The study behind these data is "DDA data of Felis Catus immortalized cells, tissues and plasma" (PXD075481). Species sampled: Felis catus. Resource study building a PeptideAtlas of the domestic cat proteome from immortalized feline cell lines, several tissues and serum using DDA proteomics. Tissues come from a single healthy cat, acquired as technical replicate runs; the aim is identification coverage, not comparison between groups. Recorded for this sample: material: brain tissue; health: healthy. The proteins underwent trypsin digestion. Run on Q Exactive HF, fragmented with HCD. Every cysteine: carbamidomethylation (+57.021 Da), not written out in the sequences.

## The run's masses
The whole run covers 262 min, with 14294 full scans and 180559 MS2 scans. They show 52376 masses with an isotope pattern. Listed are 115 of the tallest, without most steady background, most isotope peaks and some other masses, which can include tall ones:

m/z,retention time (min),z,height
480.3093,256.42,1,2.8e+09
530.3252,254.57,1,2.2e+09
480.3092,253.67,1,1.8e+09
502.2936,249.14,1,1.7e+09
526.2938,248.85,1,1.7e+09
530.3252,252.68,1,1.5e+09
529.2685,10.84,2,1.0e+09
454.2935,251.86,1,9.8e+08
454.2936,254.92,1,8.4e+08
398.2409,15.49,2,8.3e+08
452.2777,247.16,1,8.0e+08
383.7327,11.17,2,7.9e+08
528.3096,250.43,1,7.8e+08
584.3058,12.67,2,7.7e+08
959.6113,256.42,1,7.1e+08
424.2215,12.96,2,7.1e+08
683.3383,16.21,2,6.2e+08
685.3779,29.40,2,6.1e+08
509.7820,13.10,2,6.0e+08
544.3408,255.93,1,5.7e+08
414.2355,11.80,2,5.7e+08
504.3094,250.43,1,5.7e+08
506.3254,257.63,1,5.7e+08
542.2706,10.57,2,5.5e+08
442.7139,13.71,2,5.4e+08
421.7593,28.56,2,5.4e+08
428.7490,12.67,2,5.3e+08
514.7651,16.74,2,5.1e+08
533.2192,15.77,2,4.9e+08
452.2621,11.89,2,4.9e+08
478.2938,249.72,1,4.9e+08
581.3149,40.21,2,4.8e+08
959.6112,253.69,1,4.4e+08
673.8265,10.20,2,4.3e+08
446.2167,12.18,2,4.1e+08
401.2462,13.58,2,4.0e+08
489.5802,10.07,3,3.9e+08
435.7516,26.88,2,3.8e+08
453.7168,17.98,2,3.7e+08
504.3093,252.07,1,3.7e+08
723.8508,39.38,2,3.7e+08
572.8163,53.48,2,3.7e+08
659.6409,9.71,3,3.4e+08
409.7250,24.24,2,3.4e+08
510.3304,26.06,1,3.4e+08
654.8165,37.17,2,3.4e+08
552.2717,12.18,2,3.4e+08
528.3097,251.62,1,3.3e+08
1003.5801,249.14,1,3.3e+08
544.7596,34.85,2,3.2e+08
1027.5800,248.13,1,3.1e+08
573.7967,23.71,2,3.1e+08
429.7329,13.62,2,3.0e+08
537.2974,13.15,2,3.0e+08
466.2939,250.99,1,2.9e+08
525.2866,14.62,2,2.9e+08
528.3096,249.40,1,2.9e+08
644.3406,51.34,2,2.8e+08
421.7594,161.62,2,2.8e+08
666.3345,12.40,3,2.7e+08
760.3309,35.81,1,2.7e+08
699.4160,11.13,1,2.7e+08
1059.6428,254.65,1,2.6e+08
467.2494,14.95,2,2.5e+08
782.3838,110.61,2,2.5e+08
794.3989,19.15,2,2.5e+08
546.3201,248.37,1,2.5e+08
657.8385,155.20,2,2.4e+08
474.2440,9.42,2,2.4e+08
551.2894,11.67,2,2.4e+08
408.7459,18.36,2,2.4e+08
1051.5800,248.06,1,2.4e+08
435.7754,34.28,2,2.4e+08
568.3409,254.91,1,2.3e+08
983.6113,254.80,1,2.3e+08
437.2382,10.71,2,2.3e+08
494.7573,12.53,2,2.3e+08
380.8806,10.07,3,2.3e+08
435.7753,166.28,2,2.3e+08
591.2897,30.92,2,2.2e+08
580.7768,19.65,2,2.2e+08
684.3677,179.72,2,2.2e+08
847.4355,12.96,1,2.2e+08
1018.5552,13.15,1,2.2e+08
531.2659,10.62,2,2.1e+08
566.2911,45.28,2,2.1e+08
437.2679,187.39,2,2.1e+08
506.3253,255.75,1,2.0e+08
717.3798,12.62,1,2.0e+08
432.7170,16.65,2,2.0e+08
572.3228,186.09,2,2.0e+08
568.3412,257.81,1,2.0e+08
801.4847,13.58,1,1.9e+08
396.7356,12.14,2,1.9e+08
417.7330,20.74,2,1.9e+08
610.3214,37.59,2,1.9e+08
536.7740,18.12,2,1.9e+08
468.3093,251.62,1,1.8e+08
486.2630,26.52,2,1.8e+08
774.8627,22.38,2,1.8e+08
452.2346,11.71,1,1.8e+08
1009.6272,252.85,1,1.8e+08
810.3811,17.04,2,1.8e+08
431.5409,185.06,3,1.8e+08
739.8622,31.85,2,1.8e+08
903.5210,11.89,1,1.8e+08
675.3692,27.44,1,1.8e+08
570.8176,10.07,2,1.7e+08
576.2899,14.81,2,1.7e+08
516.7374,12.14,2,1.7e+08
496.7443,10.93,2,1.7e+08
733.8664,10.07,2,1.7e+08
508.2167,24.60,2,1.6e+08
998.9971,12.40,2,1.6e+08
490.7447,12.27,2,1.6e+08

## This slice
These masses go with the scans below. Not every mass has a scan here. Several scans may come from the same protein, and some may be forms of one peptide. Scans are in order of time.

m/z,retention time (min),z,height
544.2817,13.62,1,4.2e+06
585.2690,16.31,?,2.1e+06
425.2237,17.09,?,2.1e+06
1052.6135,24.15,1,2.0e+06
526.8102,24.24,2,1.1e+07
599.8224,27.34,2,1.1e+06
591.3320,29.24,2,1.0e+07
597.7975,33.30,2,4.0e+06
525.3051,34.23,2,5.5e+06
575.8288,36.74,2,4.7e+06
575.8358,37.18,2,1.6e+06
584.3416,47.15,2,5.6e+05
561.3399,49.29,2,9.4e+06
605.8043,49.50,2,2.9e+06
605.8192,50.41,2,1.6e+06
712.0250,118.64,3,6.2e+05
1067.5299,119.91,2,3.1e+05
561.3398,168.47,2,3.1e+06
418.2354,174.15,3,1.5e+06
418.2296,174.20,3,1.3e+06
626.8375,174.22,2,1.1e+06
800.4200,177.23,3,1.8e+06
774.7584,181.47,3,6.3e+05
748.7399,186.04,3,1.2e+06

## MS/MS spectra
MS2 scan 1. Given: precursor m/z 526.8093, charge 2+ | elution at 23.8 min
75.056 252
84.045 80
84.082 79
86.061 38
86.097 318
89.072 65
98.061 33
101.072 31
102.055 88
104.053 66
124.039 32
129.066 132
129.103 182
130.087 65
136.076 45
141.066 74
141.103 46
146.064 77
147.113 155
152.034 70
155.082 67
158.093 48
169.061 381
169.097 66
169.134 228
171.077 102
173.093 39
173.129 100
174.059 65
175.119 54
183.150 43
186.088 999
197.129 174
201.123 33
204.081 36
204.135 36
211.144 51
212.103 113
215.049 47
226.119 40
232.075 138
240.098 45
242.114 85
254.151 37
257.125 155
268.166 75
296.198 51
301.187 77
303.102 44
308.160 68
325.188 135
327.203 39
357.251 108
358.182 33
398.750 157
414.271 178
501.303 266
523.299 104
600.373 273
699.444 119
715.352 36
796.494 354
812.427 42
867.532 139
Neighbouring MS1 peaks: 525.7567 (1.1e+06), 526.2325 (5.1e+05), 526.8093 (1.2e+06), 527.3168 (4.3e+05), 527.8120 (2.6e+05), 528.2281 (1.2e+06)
Fragment matches: 186.088: b2; 169.061: b2-NH3; 796.494: y8; 86.097: immonium L/I; 600.373: y6; 501.303: y5; 169.134: int PV-CO; 129.103: y1-H2O; 414.271: y4; 197.129: int PV; 398.750: y8++; 257.125: b3; 147.113: y1; 867.532: y9; 699.444: y7; 357.251: y3; 242.114: int SGP; 84.045: immonium Q-NH3; 84.082: immonium K-NH3; 268.166: int APV; 155.082: int GP; 169.097: int AP; 130.087: y1-NH3; 296.198: int PVV; 211.144: int PL; 158.093: a2; 141.103: int AP-CO; 240.098: b3-NH3; 183.150: int PL-CO; 101.072: immonium Q
Match: GQAPVVSGPLK
How sure: confident

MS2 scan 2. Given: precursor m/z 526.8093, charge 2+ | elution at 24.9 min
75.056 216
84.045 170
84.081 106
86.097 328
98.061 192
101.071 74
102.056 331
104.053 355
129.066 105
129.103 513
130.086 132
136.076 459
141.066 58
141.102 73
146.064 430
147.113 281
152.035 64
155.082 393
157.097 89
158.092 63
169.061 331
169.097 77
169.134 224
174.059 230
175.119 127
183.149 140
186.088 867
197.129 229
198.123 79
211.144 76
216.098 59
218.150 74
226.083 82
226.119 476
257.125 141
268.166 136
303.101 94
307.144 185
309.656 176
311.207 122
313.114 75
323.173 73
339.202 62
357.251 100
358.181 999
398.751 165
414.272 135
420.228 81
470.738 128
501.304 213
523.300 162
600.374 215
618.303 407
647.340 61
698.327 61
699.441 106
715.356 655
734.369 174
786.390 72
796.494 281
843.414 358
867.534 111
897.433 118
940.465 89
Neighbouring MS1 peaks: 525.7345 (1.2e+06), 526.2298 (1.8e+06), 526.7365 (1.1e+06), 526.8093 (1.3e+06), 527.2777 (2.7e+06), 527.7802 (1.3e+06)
Same precursor as scan 1. The peaks in common include scan 1's y3, y4, y5, y6, y7, y8, y8++ and y9.
Fragment matches: 186.088: b2; 129.103: y1-H2O; 169.061: b2-NH3; 86.097: immonium L/I; 796.494: y8; 147.113: y1; 600.374: y6; 501.304: y5; 84.045: immonium Q-NH3; 398.751: y8++; 257.125: b3; 414.272: y4; 130.086: y1-NH3; 867.534: y9; 699.441: y7; 84.081: immonium K-NH3; 357.251: y3; 101.071: immonium Q; 158.092: a2
Match: GQAPVVSGPLK
How sure: confident
Further peaks fit a co-eluting peptide: IPGAPPASMGR/2 at m/z 527.27, with 175.119: y1; 211.144: b2; 268.166: b3; 339.202: b4; 618.303: y6; 715.356: y7; 786.390: y8; 843.414: y9; 940.465: y10

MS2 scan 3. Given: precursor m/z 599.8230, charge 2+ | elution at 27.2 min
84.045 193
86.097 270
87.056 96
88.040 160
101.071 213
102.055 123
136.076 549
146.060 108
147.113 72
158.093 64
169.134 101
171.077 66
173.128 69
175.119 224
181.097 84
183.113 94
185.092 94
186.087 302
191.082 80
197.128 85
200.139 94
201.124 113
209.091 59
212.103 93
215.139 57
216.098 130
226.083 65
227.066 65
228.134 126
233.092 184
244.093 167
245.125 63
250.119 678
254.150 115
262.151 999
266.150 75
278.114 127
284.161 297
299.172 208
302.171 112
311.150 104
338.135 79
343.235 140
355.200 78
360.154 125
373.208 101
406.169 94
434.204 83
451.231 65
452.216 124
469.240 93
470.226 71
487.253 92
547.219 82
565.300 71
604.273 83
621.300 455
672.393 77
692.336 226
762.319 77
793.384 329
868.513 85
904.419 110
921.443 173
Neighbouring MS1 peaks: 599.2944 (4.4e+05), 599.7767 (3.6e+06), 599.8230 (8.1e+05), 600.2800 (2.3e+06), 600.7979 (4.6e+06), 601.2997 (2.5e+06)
Fragment matches: 86.097: immonium L/I; 84.045: immonium E-H2O; 244.093: b2; 343.235: y3; 216.098: a2; 102.055: immonium E; 87.056: a1; 868.513: y8; 672.393: y6; 147.113: y1; 226.083: b2-H2O; 227.066: b2-NH3
Match: NESPVLSEPVK
How sure: fairly confident

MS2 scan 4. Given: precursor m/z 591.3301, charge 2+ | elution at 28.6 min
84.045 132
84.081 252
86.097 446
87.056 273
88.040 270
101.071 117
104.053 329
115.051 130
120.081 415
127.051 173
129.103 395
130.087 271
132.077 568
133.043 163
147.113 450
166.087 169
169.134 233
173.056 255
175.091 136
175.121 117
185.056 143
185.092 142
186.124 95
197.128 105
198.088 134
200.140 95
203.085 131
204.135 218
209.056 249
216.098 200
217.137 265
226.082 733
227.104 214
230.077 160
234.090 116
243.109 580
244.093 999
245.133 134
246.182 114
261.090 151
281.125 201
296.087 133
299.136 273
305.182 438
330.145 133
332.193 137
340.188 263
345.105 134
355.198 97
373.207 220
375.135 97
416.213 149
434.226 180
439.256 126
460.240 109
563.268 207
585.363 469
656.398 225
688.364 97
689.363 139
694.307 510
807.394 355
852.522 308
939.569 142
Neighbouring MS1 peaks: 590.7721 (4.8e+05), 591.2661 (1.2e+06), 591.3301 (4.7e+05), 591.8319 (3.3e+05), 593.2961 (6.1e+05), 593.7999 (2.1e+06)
Fragment matches: 226.082: b2-NH3; 243.109: b2; 585.363: y5; 147.113: y1; 86.097: immonium L/I; 129.103: y1-H2O; 852.522: y8; 87.056: a1; 130.087: y1-NH3; 340.188: int PEI; 84.081: immonium K-NH3; 656.398: y6; 330.145: b3; 84.045: immonium E-H2O; 439.256: int PEIV; 101.071: immonium Q; 246.182: y2; 355.198: int SPVA
Match: NQSPVAPEIVK
How sure: confident
Further peaks fit a co-eluting peptide: GDAMIMEETGK/2 at m/z 591.27, with 173.056: b2; 204.135: y2; 244.093: b3; 305.182: y3; 375.135: b4; 434.226: y4; 563.268: y5; 694.307: y6; 807.394: y7

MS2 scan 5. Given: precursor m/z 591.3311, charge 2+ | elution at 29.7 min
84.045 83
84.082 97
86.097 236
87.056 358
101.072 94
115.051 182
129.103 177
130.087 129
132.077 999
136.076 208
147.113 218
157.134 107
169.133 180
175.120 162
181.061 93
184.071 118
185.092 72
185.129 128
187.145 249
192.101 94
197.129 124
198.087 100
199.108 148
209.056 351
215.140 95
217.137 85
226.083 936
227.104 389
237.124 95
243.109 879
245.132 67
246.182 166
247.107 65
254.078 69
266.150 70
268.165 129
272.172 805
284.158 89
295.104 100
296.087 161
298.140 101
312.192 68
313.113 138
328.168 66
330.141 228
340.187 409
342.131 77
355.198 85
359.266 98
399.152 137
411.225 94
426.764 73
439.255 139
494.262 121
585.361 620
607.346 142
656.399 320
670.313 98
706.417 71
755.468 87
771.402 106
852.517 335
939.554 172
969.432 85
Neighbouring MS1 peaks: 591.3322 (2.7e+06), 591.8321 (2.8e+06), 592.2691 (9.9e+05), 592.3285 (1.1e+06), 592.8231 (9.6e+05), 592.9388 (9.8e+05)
The same precursor as scan 4. Shared peaks include scan 4's b2, b3, y1, y2, y5, y6 and y8.
Fragment matches: 226.083: b2-NH3; 243.109: b2; 585.361: y5; 340.187: int PEI; 87.056: a1; 852.517: y8; 656.399: y6; 86.097: immonium L/I; 330.141: b3; 147.113: y1; 129.103: y1-H2O; 939.554: y9; 246.182: y2; 607.346: int PVAPEI; 439.255: int PEIV; 313.113: b3-NH3; 268.165: int PVA; 130.087: y1-NH3; 494.262: int PVAPE; 298.140: int APE; 359.266: y3; 84.082: immonium K-NH3; 411.225: int APEI; 101.072: immonium Q; 755.468: y7; 355.198: int SPVA; 84.045: immonium E-H2O; 426.764: y8++
Match: NQSPVAPEIVK
How sure: confident

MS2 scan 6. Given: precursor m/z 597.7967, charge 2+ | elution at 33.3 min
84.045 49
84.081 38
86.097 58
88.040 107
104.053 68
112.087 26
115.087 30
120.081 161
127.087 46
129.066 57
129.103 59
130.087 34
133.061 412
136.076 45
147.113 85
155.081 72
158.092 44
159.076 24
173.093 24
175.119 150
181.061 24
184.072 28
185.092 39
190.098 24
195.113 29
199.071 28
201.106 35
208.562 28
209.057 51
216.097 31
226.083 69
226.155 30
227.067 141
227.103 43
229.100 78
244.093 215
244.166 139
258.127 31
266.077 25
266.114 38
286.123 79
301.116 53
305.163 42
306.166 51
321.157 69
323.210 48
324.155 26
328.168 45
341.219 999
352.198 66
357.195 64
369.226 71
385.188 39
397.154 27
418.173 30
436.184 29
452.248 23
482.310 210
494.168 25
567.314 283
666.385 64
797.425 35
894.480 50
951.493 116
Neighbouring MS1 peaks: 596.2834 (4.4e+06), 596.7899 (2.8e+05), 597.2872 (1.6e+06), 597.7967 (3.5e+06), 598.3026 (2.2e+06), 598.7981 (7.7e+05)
Fragment matches: 341.219: y3; 567.314: y5; 244.093: b2; 227.067: b2-NH3; 244.166: y2; 951.493: y9; 88.040: a1; 147.113: y1; 286.123: int GPM; 229.100: int PM; 155.081: int GP; 226.083: b2-H2O; 104.053: immonium M; 666.385: y6; 129.103: y1-H2O; 301.116: b3; 894.480: y8; 84.045: immonium E-H2O; 323.210: y3-H2O; 127.087: int GP-CO; 328.168: int PMV; 227.103: int PE; 385.188: int GPMV; 84.081: immonium K-NH3; 201.106: int PM-CO; 797.425: y7; 130.087: y1-NH3; 216.097: a2; 226.155: y2-H2O; 195.113: int PP; 324.155: int PEP; 452.248: y4-H2O
Match: DQGPMVPEPPK
How sure: confident

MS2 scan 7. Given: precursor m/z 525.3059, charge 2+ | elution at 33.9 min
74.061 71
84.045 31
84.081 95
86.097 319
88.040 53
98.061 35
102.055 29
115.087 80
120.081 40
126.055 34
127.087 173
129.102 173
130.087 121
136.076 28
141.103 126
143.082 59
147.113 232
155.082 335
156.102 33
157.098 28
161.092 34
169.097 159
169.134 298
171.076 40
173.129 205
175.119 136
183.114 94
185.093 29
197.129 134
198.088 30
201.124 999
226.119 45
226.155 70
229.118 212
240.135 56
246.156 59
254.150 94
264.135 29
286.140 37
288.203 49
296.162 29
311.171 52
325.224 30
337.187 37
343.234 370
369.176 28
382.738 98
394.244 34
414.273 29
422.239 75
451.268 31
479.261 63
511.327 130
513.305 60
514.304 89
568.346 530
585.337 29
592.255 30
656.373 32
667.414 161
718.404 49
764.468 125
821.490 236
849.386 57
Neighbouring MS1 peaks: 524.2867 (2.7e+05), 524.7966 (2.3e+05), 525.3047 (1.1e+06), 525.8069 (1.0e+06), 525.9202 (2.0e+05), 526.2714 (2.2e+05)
Fragment matches: 201.124: a2; 568.346: y6; 343.234: y3; 155.082: int GP; 86.097: immonium L/I; 169.134: int PV-CO; 821.490: y9; 147.113: y1; 229.118: b2; 129.102: y1-H2O; 127.087: int GP-CO; 667.414: y7; 169.097: int PA; 197.129: int PV; 511.327: y5; 141.103: int PA-CO; 764.468: y8; 130.087: y1-NH3; 382.738: y8++; 84.081: immonium K-NH3; 254.150: int GPV; 422.239: int PVGPA; 88.040: a1; 311.171: int GPVG; 226.119: int GPA; 286.140: b3; 325.224: y3-H2O; 414.273: y4; 157.098: int VG
Match: DLGPVGPAPVK
How sure: confident

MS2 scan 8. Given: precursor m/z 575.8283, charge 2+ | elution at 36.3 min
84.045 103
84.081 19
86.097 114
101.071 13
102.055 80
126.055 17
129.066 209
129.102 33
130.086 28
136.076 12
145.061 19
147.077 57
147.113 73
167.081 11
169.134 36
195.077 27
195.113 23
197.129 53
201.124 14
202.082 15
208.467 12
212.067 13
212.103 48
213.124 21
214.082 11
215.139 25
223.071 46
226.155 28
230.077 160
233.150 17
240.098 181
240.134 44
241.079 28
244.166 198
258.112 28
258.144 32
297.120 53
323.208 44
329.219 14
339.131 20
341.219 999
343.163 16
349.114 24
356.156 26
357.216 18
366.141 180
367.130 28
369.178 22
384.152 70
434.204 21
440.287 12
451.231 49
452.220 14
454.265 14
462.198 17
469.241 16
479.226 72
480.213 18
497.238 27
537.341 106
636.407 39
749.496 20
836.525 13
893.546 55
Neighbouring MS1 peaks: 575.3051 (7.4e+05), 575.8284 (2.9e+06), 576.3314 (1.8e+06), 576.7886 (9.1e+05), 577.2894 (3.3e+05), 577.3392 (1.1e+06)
Fragment matches: 341.219: y3; 244.166: y2; 240.098: b2-H2O; 86.097: immonium L/I; 537.341: y5; 84.045: immonium E-H2O; 102.055: a1; 147.113: y1; 384.152: b4-H2O; 893.546: y9; 297.120: b3-H2O; 197.129: int VP; 323.208: y3-H2O; 240.134: int GSL-H2O; 636.407: y6; 169.134: int VP-CO; 129.102: y1-H2O; 258.144: int GSL; 226.155: y2-H2O; 130.086: y1-NH3; 258.112: b2; 497.238: b5-H2O; 195.113: int PP; 749.496: y7; 84.081: immonium K-NH3; 145.061: int GS; 357.216: int GSLV; 201.124: int SL; 836.525: y8; 101.071: immonium Q; 440.287: y4
Match: EQGSLVPVPPK
How sure: confident

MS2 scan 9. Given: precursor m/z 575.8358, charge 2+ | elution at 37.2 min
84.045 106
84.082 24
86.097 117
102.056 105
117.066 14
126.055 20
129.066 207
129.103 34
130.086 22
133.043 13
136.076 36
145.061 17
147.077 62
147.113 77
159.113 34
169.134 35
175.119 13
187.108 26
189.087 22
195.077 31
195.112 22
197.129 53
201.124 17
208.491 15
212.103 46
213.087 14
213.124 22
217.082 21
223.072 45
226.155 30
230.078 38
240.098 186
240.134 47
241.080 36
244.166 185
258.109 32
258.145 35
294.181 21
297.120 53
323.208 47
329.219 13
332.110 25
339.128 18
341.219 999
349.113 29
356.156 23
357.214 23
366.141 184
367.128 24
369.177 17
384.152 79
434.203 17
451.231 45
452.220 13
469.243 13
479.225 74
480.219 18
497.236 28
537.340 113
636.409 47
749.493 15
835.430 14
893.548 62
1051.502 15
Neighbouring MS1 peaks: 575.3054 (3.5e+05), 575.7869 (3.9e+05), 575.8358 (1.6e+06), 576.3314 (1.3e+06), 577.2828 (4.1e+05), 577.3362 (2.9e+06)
The same precursor as scan 8. Recurring here: that scan's b2, y1, y2, y3, y5, y6, y7 and y9.
Fragment matches: 341.219: y3; 240.098: b2-H2O; 244.166: y2; 86.097: immonium L/I; 537.340: y5; 84.045: immonium E-H2O; 102.056: a1; 384.152: b4-H2O; 147.113: y1; 893.548: y9; 297.120: b3-H2O; 197.129: int VP; 323.208: y3-H2O; 240.134: int GSL-H2O; 636.409: y6; 241.080: b2-NH3; 258.145: int GSL; 169.134: int VP-CO; 129.103: y1-H2O; 258.109: b2; 226.155: y2-H2O; 497.236: b5-H2O; 84.082: immonium K-NH3; 357.214: int GSLV; 195.112: int PP; 130.086: y1-NH3; 294.181: int PVP; 201.124: int SL; 145.061: int GS; 749.493: y7; 117.066: int GS-CO
Match: EQGSLVPVPPK
How sure: confident

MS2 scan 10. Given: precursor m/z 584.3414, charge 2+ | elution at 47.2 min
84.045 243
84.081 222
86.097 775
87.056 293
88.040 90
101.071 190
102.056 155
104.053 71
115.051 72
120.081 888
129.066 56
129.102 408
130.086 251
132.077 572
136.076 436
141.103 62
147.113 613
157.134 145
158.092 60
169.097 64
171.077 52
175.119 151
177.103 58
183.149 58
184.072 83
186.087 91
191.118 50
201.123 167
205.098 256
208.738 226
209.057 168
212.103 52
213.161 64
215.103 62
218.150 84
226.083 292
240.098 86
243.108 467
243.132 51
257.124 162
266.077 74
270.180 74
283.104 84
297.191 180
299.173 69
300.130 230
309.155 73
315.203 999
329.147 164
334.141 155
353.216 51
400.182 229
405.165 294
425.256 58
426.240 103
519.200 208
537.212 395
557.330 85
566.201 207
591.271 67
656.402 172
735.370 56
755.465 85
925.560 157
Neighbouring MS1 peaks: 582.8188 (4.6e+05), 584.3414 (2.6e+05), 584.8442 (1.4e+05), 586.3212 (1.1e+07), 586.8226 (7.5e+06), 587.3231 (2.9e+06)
Fragment matches: 315.203: y3; 86.097: immonium L/I; 147.113: y1; 243.108: b2; 129.102: y1-H2O; 87.056: a1; 226.083: b2-NH3; 130.086: y1-NH3; 84.045: immonium E-H2O; 300.130: b3; 84.081: immonium K-NH3; 101.071: immonium Q; 297.191: y3-H2O; 656.402: y6; 201.123: y2-NH3; 102.056: immonium E; 557.330: y5; 755.465: y7; 283.104: b3-NH3; 218.150: y2; 270.180: int GLV; 299.173: int QGL
Match: NQGLVVLEPAK
How sure: confident

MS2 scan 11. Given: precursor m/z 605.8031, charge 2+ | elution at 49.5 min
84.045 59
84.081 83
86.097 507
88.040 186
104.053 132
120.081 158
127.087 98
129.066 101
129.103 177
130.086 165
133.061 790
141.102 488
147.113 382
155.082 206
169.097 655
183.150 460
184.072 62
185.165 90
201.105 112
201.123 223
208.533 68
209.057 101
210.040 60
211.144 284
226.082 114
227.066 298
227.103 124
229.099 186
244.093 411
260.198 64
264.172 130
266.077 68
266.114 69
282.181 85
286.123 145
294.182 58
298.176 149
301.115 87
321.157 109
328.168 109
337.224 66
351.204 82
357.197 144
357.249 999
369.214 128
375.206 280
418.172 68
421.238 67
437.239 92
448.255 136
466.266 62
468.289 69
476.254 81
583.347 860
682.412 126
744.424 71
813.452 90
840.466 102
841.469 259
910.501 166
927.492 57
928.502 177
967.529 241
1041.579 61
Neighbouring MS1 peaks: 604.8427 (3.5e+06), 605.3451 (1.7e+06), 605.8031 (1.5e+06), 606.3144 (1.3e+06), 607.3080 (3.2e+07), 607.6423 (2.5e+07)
Fragment matches: 357.249: y3; 583.347: y5; 86.097: immonium L/I; 244.093: b2; 147.113: y1; 227.066: b2-NH3; 967.529: y9; 88.040: a1; 129.103: y1-H2O; 910.501: y8; 130.086: y1-NH3; 286.123: int GPM; 104.053: immonium M; 682.412: y6; 226.082: b2-H2O; 328.168: int PMV; 437.239: int PEPL; 813.452: y7; 301.115: b3; 84.081: immonium K-NH3; 468.289: y4-H2O; 260.198: y2; 84.045: immonium E-H2O
Match: DQGPMVPEPLK
How sure: fairly confident

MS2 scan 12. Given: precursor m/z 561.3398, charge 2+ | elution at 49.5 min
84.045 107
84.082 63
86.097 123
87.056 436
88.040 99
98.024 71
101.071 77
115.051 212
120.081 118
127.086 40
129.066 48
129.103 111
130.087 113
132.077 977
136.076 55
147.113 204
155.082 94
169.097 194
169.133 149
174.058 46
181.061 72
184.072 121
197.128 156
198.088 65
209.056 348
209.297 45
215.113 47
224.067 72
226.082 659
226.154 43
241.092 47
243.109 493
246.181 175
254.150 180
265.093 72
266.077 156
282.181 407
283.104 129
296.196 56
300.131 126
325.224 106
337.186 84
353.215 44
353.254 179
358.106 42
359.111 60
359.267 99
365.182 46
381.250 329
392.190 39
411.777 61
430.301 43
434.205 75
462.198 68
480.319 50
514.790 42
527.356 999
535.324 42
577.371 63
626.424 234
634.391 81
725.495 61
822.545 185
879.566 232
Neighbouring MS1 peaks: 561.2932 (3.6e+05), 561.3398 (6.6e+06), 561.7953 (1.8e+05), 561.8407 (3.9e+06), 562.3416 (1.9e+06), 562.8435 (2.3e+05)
Fragment matches: 527.356: y5; 226.082: b2-NH3; 243.109: b2; 87.056: a1; 282.181: int PAL; 381.250: int VPAL; 626.424: y6; 879.566: y9; 147.113: y1; 169.097: int PA; 822.545: y8; 254.150: int GPV; 246.181: y2; 197.128: int PV; 169.133: int PV-CO; 283.104: b3-NH3; 300.131: b3; 86.097: immonium L/I; 130.087: y1-NH3; 129.103: y1-H2O; 84.045: immonium Q-NH3; 359.267: y3; 155.082: int GP; 101.071: immonium Q; 577.371: int PVVPAL; 84.082: immonium K-NH3; 411.777: y8++; 725.495: y7; 296.196: int PVV; 215.113: a2; 430.301: y4; 127.086: int GP-CO
Match: NQGPVVPALVK
How sure: confident

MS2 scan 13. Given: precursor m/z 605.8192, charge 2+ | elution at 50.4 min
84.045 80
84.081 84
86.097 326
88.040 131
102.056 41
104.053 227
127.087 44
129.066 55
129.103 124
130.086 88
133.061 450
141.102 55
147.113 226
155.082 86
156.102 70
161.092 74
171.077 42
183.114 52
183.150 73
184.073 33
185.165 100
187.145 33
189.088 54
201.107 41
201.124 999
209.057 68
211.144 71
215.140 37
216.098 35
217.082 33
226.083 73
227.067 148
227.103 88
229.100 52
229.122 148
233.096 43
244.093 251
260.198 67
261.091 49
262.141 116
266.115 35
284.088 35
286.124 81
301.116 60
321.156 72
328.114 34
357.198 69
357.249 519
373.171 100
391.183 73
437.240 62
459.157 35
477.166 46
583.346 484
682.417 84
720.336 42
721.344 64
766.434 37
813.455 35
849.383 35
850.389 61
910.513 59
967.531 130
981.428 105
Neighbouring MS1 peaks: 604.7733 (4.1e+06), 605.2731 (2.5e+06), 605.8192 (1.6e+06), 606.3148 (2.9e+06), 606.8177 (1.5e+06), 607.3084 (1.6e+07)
Same precursor as scan 11. The peaks in common include scan 11's y1, y2, y3, y5, y6, y7, y8 and y9.
Fragment matches: 357.249: y3; 583.346: y5; 86.097: immonium L/I; 244.093: b2; 104.053: immonium M; 147.113: y1; 227.067: b2-NH3; 88.040: a1; 967.531: y9; 129.103: y1-H2O; 130.086: y1-NH3; 227.103: int PE; 155.082: int GP; 84.081: immonium K-NH3; 682.417: y6; 286.124: int GPM; 84.045: immonium E-H2O; 183.150: int PL-CO; 226.083: b2-H2O; 211.144: int PL; 260.198: y2; 437.240: int PEPL; 301.116: b3; 910.513: y8; 229.100: int PM; 127.087: int GP-CO; 201.107: int PM-CO; 102.056: immonium E; 216.098: a2; 284.088: b3-NH3; 813.455: y7
Match: DQGPMVPEPLK
How sure: confident

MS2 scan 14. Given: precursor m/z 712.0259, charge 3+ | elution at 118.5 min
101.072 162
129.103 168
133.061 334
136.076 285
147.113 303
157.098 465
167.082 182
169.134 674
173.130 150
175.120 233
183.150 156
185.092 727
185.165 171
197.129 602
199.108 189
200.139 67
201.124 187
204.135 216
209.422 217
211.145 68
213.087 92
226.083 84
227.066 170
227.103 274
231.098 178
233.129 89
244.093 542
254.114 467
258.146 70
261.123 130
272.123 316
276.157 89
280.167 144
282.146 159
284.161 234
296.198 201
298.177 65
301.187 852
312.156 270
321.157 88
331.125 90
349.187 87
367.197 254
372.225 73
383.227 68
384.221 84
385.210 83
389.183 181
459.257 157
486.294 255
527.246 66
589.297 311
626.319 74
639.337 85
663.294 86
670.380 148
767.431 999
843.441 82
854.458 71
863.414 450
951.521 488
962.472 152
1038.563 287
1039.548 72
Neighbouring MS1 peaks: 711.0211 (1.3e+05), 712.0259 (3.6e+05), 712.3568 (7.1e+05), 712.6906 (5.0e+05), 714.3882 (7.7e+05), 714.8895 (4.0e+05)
Fragment matches: 301.187: y3; 244.093: b2; 147.113: y1; 284.161: y3-NH3; 204.135: y2; 227.066: b2-NH3; 129.103: y1-H2O; 101.072: immonium Q; 459.257: y5; 331.125: b3; 226.083: b2-H2O; 843.441: y9; 626.319: b6; 372.225: y4; 527.246: b5
Match: DQSPVVPEPVDQGPMVSAPGK
How sure: confident
Further peaks fit a co-eluting peptide: SPSLSPSPPSPIEK/2 at m/z 711.88, with 185.092: b2; 272.123: b3; 276.157: y2; 385.210: b4; 486.294: y4; 670.380: y6; 767.431: y7; 854.458: y8; 951.521: y9

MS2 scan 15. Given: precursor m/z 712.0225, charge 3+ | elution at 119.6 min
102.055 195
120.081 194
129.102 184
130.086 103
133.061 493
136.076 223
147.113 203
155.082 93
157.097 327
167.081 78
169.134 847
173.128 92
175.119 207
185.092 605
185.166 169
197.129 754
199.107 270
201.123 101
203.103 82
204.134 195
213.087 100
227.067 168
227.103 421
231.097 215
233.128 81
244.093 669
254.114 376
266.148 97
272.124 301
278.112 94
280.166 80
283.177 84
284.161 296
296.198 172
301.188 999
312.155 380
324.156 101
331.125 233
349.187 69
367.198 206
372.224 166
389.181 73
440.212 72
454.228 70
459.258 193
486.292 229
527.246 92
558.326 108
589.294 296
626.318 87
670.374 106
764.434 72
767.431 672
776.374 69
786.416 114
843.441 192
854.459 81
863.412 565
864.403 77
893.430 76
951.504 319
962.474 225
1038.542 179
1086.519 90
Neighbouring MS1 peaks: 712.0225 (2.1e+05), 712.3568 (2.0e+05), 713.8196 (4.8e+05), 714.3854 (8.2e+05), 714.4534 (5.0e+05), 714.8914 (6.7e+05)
The same precursor as scan 14. Shared peaks include scan 14's b5, b6, y1, y2, y3, y4, y5 and y9.
Fragment matches: 301.188: y3; 244.093: b2; 312.155: int PVD; 284.161: y3-NH3; 331.125: b3; 147.113: y1; 102.055: immonium E; 204.134: y2; 459.258: y5; 843.441: y9; 129.102: y1-H2O; 296.198: int PVV; 227.067: b2-NH3; 372.224: y4; 786.416: y8; 558.326: y6; 130.086: y1-NH3; 324.156: int PEP; 527.246: b5; 1086.519: y11; 626.318: b6; 283.177: y3-H2O; 440.212: int PVDQ
Match: DQSPVVPEPVDQGPMVSAPGK
How sure: confident

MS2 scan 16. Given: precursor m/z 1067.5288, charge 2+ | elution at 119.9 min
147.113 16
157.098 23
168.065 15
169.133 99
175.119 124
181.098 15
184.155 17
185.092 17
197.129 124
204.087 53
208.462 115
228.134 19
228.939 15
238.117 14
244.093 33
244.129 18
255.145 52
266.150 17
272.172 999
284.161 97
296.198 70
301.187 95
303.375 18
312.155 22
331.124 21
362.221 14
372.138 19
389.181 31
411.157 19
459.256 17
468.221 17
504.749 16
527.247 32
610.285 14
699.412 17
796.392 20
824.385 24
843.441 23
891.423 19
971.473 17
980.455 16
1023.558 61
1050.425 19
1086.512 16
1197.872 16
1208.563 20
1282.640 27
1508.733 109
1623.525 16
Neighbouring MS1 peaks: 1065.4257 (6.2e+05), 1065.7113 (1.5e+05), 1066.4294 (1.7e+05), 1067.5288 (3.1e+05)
The same neutral mass as scan 15, in a different charge state and at about the same time. The peaks in common include that scan's b2, b3, b5, y1, y3, y5, y9 and y11.
Fragment matches: 1508.733: y15; 284.161: y3-NH3; 301.187: y3; 244.093: b2; 527.247: b5; 1282.640: y13; 843.441: y9; 331.124: b3; 411.157: b4-NH3; 459.256: y5; 147.113: y1; 1086.512: y11
Match: DQSPVVPEPVDQGPMVSAPGK
How sure: confident

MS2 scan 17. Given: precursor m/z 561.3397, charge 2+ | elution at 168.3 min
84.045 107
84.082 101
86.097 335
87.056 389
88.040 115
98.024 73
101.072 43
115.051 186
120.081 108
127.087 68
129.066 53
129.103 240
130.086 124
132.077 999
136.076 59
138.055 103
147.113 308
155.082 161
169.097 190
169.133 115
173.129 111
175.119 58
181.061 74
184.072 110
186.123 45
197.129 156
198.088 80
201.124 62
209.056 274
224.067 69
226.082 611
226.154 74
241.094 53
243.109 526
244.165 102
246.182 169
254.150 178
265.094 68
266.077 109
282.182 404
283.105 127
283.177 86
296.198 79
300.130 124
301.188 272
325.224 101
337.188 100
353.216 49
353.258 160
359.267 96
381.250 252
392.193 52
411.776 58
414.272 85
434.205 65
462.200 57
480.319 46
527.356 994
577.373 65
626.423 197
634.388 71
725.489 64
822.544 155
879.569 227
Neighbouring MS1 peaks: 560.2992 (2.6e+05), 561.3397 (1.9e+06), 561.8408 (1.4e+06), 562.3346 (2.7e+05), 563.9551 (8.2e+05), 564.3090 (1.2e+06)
The same precursor as scan 12, but 119 min later. The peaks in common include scan 12's y2, y3, y5, y6, y7, y8, y8++ and y9.
Fragment matches: 527.356: y5; 226.082: b2-NH3; 243.109: b2; 282.182: int PAL; 87.056: a1; 86.097: immonium L/I; 147.113: y1; 381.250: int VPAL; 129.103: y1-H2O; 879.569: y9; 626.423: y6; 169.097: int PA; 254.150: int GPV; 246.182: y2; 155.082: int GP; 197.129: int PV; 822.544: y8; 283.105: b3-NH3; 130.086: y1-NH3; 300.130: b3; 169.133: int PV-CO; 84.045: immonium Q-NH3; 84.082: immonium K-NH3; 359.267: y3; 296.198: int PVV; 127.087: int GP-CO; 577.373: int PVVPAL; 725.489: y7; 411.776: y8++; 353.216: int GPVV; 101.072: immonium Q
Match: NQGPVVPALVK
How sure: confident

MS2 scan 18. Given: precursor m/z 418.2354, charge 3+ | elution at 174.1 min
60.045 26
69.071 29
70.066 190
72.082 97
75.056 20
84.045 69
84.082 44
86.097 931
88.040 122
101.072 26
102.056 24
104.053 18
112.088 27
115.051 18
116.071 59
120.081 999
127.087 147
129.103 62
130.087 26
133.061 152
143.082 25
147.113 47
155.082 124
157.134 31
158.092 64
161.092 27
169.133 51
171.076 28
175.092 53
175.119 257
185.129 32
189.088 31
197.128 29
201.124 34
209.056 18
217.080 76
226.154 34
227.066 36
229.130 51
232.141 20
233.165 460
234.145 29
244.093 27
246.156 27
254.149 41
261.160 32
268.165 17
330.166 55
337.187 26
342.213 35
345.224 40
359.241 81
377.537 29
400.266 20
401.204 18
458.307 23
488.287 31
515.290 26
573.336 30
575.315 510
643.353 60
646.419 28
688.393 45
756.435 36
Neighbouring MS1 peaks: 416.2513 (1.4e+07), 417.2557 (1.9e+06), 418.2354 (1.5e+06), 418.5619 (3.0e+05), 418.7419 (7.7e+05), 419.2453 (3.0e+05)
Fragment matches: 86.097: immonium L/I; 70.066: immonium P; 88.040: a1; 72.082: immonium V; 84.045: immonium Q-NH3; 129.103: y1-H2O; 643.353: y5; 147.113: y1; 84.082: immonium K-NH3; 254.149: int GPV; 756.435: y6; 227.066: b2-NH3; 226.154: y2-H2O; 244.093: b2; 112.088: immonium R-NH3; 101.072: immonium Q; 515.290: y4; 130.087: y1-NH3; 400.266: y3
Match: DQGPVIQDRPK
How sure: fairly confident

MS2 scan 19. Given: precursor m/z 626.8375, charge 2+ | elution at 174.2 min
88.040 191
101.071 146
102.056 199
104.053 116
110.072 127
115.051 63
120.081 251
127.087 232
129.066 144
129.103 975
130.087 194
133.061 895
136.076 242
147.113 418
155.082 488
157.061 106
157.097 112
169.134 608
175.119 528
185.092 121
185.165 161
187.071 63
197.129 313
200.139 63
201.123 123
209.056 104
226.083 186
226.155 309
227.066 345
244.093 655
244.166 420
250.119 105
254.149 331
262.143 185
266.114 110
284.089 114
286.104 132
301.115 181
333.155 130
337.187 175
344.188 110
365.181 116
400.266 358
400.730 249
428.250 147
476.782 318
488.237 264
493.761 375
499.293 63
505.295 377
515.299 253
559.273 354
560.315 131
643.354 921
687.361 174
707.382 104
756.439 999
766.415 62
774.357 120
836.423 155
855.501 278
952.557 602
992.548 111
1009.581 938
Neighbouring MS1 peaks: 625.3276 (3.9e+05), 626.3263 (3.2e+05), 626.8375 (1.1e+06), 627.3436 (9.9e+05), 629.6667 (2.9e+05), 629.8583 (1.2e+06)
Same neutral mass as scan 18, at another charge and at about the same time. Shared peaks include scan 18's b2, y1, y3, y4, y5 and y6.
Fragment matches: 756.439: y6; 129.103: y1-H2O; 1009.581: y9; 643.354: y5; 244.093: b2; 169.134: int PV-CO; 952.557: y8; 155.082: int GP; 244.166: y2; 147.113: y1; 505.295: y9++; 400.266: y3; 227.066: b2-NH3; 254.149: int GPV; 476.782: y8++; 197.129: int PV; 226.155: y2-H2O; 855.501: y7; 515.299: y4; 127.087: int GP-CO; 130.087: y1-NH3; 88.040: a1; 226.083: b2-H2O; 301.115: b3; 101.071: immonium Q; 560.315: y10-H2O++; 284.089: b3-NH3; 992.548: y9-NH3
Match: DQGPVIQDRPK
How sure: confident

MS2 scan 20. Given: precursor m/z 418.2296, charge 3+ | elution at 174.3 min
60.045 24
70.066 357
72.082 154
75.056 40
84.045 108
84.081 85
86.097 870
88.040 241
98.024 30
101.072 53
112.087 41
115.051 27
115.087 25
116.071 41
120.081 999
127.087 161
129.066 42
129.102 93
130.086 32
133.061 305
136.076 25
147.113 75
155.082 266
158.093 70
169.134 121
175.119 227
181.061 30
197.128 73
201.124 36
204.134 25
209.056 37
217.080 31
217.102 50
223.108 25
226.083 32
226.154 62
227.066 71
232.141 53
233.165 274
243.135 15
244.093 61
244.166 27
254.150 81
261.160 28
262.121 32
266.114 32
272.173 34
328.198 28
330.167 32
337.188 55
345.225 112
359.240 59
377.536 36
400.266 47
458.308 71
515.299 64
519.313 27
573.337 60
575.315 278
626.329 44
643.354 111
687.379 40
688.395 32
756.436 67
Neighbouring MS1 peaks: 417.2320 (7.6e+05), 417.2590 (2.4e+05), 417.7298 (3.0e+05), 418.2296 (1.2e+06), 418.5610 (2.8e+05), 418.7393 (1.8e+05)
The same neutral mass as scan 19, in a different charge state and at about the same time. The peaks in common include that scan's b2, y1, y2, y3, y4, y5 and y6.
Fragment matches: 86.097: immonium L/I; 70.066: immonium P; 88.040: a1; 72.082: immonium V; 643.354: y5; 84.045: immonium Q-NH3; 129.102: y1-H2O; 84.081: immonium K-NH3; 254.150: int GPV; 147.113: y1; 227.066: b2-NH3; 756.436: y6; 515.299: y4; 226.154: y2-H2O; 244.093: b2; 101.072: immonium Q; 400.266: y3; 626.329: y5-NH3; 112.087: immonium R-NH3; 226.083: b2-H2O; 130.086: y1-NH3; 244.166: y2
Match: DQGPVIQDRPK
How sure: confident

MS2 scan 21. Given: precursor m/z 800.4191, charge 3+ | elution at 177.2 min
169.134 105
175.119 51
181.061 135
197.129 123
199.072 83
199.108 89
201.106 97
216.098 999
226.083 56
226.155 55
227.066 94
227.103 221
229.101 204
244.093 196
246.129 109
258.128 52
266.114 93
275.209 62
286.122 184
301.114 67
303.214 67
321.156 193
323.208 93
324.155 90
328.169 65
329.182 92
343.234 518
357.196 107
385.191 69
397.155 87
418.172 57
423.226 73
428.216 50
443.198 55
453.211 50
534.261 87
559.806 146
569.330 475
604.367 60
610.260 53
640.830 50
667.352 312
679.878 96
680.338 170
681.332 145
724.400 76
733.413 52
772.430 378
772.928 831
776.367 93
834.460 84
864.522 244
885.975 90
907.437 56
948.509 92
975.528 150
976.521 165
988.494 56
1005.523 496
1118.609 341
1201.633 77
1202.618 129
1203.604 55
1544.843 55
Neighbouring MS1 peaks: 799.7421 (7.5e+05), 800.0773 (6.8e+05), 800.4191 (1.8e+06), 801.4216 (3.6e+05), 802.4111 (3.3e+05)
Fragment matches: 216.098: a2; 772.928: y14++; 343.234: y3; 569.330: y5; 667.352: y12-NH3++; 864.522: y8; 227.103: int PE; 229.101: int PM; 244.093: b2; 286.122: int GPM; 197.129: int VP; 169.134: int VP-CO; 201.106: int PM-CO; 227.066: b2-NH3; 323.208: int PPK; 885.975: y16++; 324.155: int PEP; 199.108: int PE-CO; 724.400: y13++; 423.226: int VPEP; 385.191: int GPMV; 301.114: b3; 328.169: int PMV; 226.083: b2-H2O; 226.155: int PK; 1544.843: y14; 610.260: b6-H2O
Match: DQGPMVPEPPKN[Deamidated]QDPVVPEPVK at M+1
How sure: leaning
Also possible: DQGPMVPEPPKNQ[Deamidated]DPVVPEPVK at M+1 [doubtful]; DQGPMVPEPPKNQDPVVPEPVK at M+2 [doubtful]

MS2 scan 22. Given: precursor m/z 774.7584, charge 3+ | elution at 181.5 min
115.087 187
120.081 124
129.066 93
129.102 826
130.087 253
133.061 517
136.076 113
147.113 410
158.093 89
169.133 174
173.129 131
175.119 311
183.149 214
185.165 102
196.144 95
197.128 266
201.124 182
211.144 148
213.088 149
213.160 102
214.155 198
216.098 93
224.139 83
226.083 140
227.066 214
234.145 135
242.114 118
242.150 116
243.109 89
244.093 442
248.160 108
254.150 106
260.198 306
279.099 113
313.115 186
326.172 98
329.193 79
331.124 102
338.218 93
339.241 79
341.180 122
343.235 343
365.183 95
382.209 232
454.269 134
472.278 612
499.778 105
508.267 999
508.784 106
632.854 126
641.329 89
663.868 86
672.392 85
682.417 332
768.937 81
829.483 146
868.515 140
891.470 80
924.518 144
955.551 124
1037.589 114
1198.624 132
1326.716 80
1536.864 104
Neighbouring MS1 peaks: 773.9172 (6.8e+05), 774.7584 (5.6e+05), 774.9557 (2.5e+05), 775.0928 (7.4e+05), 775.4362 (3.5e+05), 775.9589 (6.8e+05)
Relative to scan 3, the neutral mass is about 1123.62 Da heavier. Recurring here: that scan's y1, y3, y6 and y8.
Fragment matches: 129.102: y1-H2O; 472.278: y4; 244.093: b2; 147.113: y1; 343.235: y3; 130.087: y1-NH3; 227.066: b2-NH3; 313.115: b3-H2O; 226.083: b2-H2O; 868.515: y8; 454.269: y4-H2O; 1198.624: y11; 955.551: y9; 1536.864: y14; 331.124: b3; 326.172: int EPV; 216.098: a2; 663.868: y12++; 672.392: y6; 768.937: y14++; 1326.716: y12; 339.241: int PIK
Match: DQSATVIAPIKNESPVLSEPVK
How sure: confident

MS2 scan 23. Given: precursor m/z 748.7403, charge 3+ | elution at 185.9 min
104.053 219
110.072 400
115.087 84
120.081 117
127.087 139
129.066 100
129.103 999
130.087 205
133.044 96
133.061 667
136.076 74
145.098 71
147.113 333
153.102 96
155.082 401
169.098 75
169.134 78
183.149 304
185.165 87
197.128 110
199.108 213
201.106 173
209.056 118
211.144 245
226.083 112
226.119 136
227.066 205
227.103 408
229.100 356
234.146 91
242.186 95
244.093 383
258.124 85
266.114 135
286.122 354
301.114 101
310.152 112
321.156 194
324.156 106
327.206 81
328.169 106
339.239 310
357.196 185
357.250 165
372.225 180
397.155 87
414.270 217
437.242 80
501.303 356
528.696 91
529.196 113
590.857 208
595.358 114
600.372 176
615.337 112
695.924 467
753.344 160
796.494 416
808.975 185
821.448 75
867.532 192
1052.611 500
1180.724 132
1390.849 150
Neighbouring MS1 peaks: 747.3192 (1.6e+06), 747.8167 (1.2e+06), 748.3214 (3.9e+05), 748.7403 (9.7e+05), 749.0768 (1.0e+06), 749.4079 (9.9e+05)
Compared with scan 13, the neutral mass is about 1033.58 Da heavier. The peaks in common include that scan's b2, b3, y1 and y3.
Fragment matches: 129.103: y1-H2O; 1052.611: y11; 695.924: y14++; 796.494: y8; 244.093: b2; 501.303: y5; 286.122: int GPM; 147.113: y1; 339.239: y3-H2O; 104.053: immonium M; 414.270: y4; 590.857: y12++; 227.066: b2-NH3; 130.087: y1-NH3; 867.532: y9; 808.975: y16++; 600.372: y6; 357.250: y3; 1390.849: y14; 595.358: int PLKGQA; 226.083: b2-H2O; 328.169: int PMV; 324.156: int PEP; 301.114: b3; 242.186: y2-H2O; 437.242: int PEPL
Match: DQGPMVPEPLKGQAPVVSGPLK
How sure: confident

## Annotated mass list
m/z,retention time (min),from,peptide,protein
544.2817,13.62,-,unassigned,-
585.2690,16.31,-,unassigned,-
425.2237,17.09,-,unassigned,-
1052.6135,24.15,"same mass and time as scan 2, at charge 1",GQAPVVSGPLK,MAP6
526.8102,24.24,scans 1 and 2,GQAPVVSGPLK,MAP6
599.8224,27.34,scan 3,NESPVLSEPVK,MAP6
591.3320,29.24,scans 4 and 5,NQSPVAPEIVK,MAP6
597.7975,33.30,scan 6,DQGPMVPEPPK,MAP6
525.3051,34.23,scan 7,DLGPVGPAPVK,MAP6
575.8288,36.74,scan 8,EQGSLVPVPPK,MAP6
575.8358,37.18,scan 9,EQGSLVPVPPK,MAP6
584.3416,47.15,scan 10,NQGLVVLEPAK,MAP6
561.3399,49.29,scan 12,NQGPVVPALVK,MAP6
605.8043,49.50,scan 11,DQGPMVPEPLK,MAP6
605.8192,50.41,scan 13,DQGPMVPEPLK,MAP6
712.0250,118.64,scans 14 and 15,DQSPVVPEPVDQGPMVSAPGK,MAP6
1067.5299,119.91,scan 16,DQSPVVPEPVDQGPMVSAPGK,MAP6
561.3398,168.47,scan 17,NQGPVVPALVK,MAP6
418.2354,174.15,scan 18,DQGPVIQDRPK,MAP6
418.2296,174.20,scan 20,DQGPVIQDRPK,MAP6
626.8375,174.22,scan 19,DQGPVIQDRPK,MAP6
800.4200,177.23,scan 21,DQGPMVPEPPKN[Deamidated]QDPVVPEPVK at M+1 (uncertain),MAP6
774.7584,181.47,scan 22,DQSATVIAPIKNESPVLSEPVK,MAP6
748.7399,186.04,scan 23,DQGPMVPEPLKGQAPVVSGPLK,MAP6

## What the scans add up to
- Scans 1, 2, 3, 4, 5, 6, 7, 8, 9, 10, 11, 12, 13, 14, 15, 16, 17, 18, 19, 20, 21, 22 and 23: 14 peptides of Microtubule associated protein 6 (MAP6, A0ABI7ZTN6). These scans cover residues 475-518, 541-562, 585-605, 617-649 and 672-704 of its 770 residues.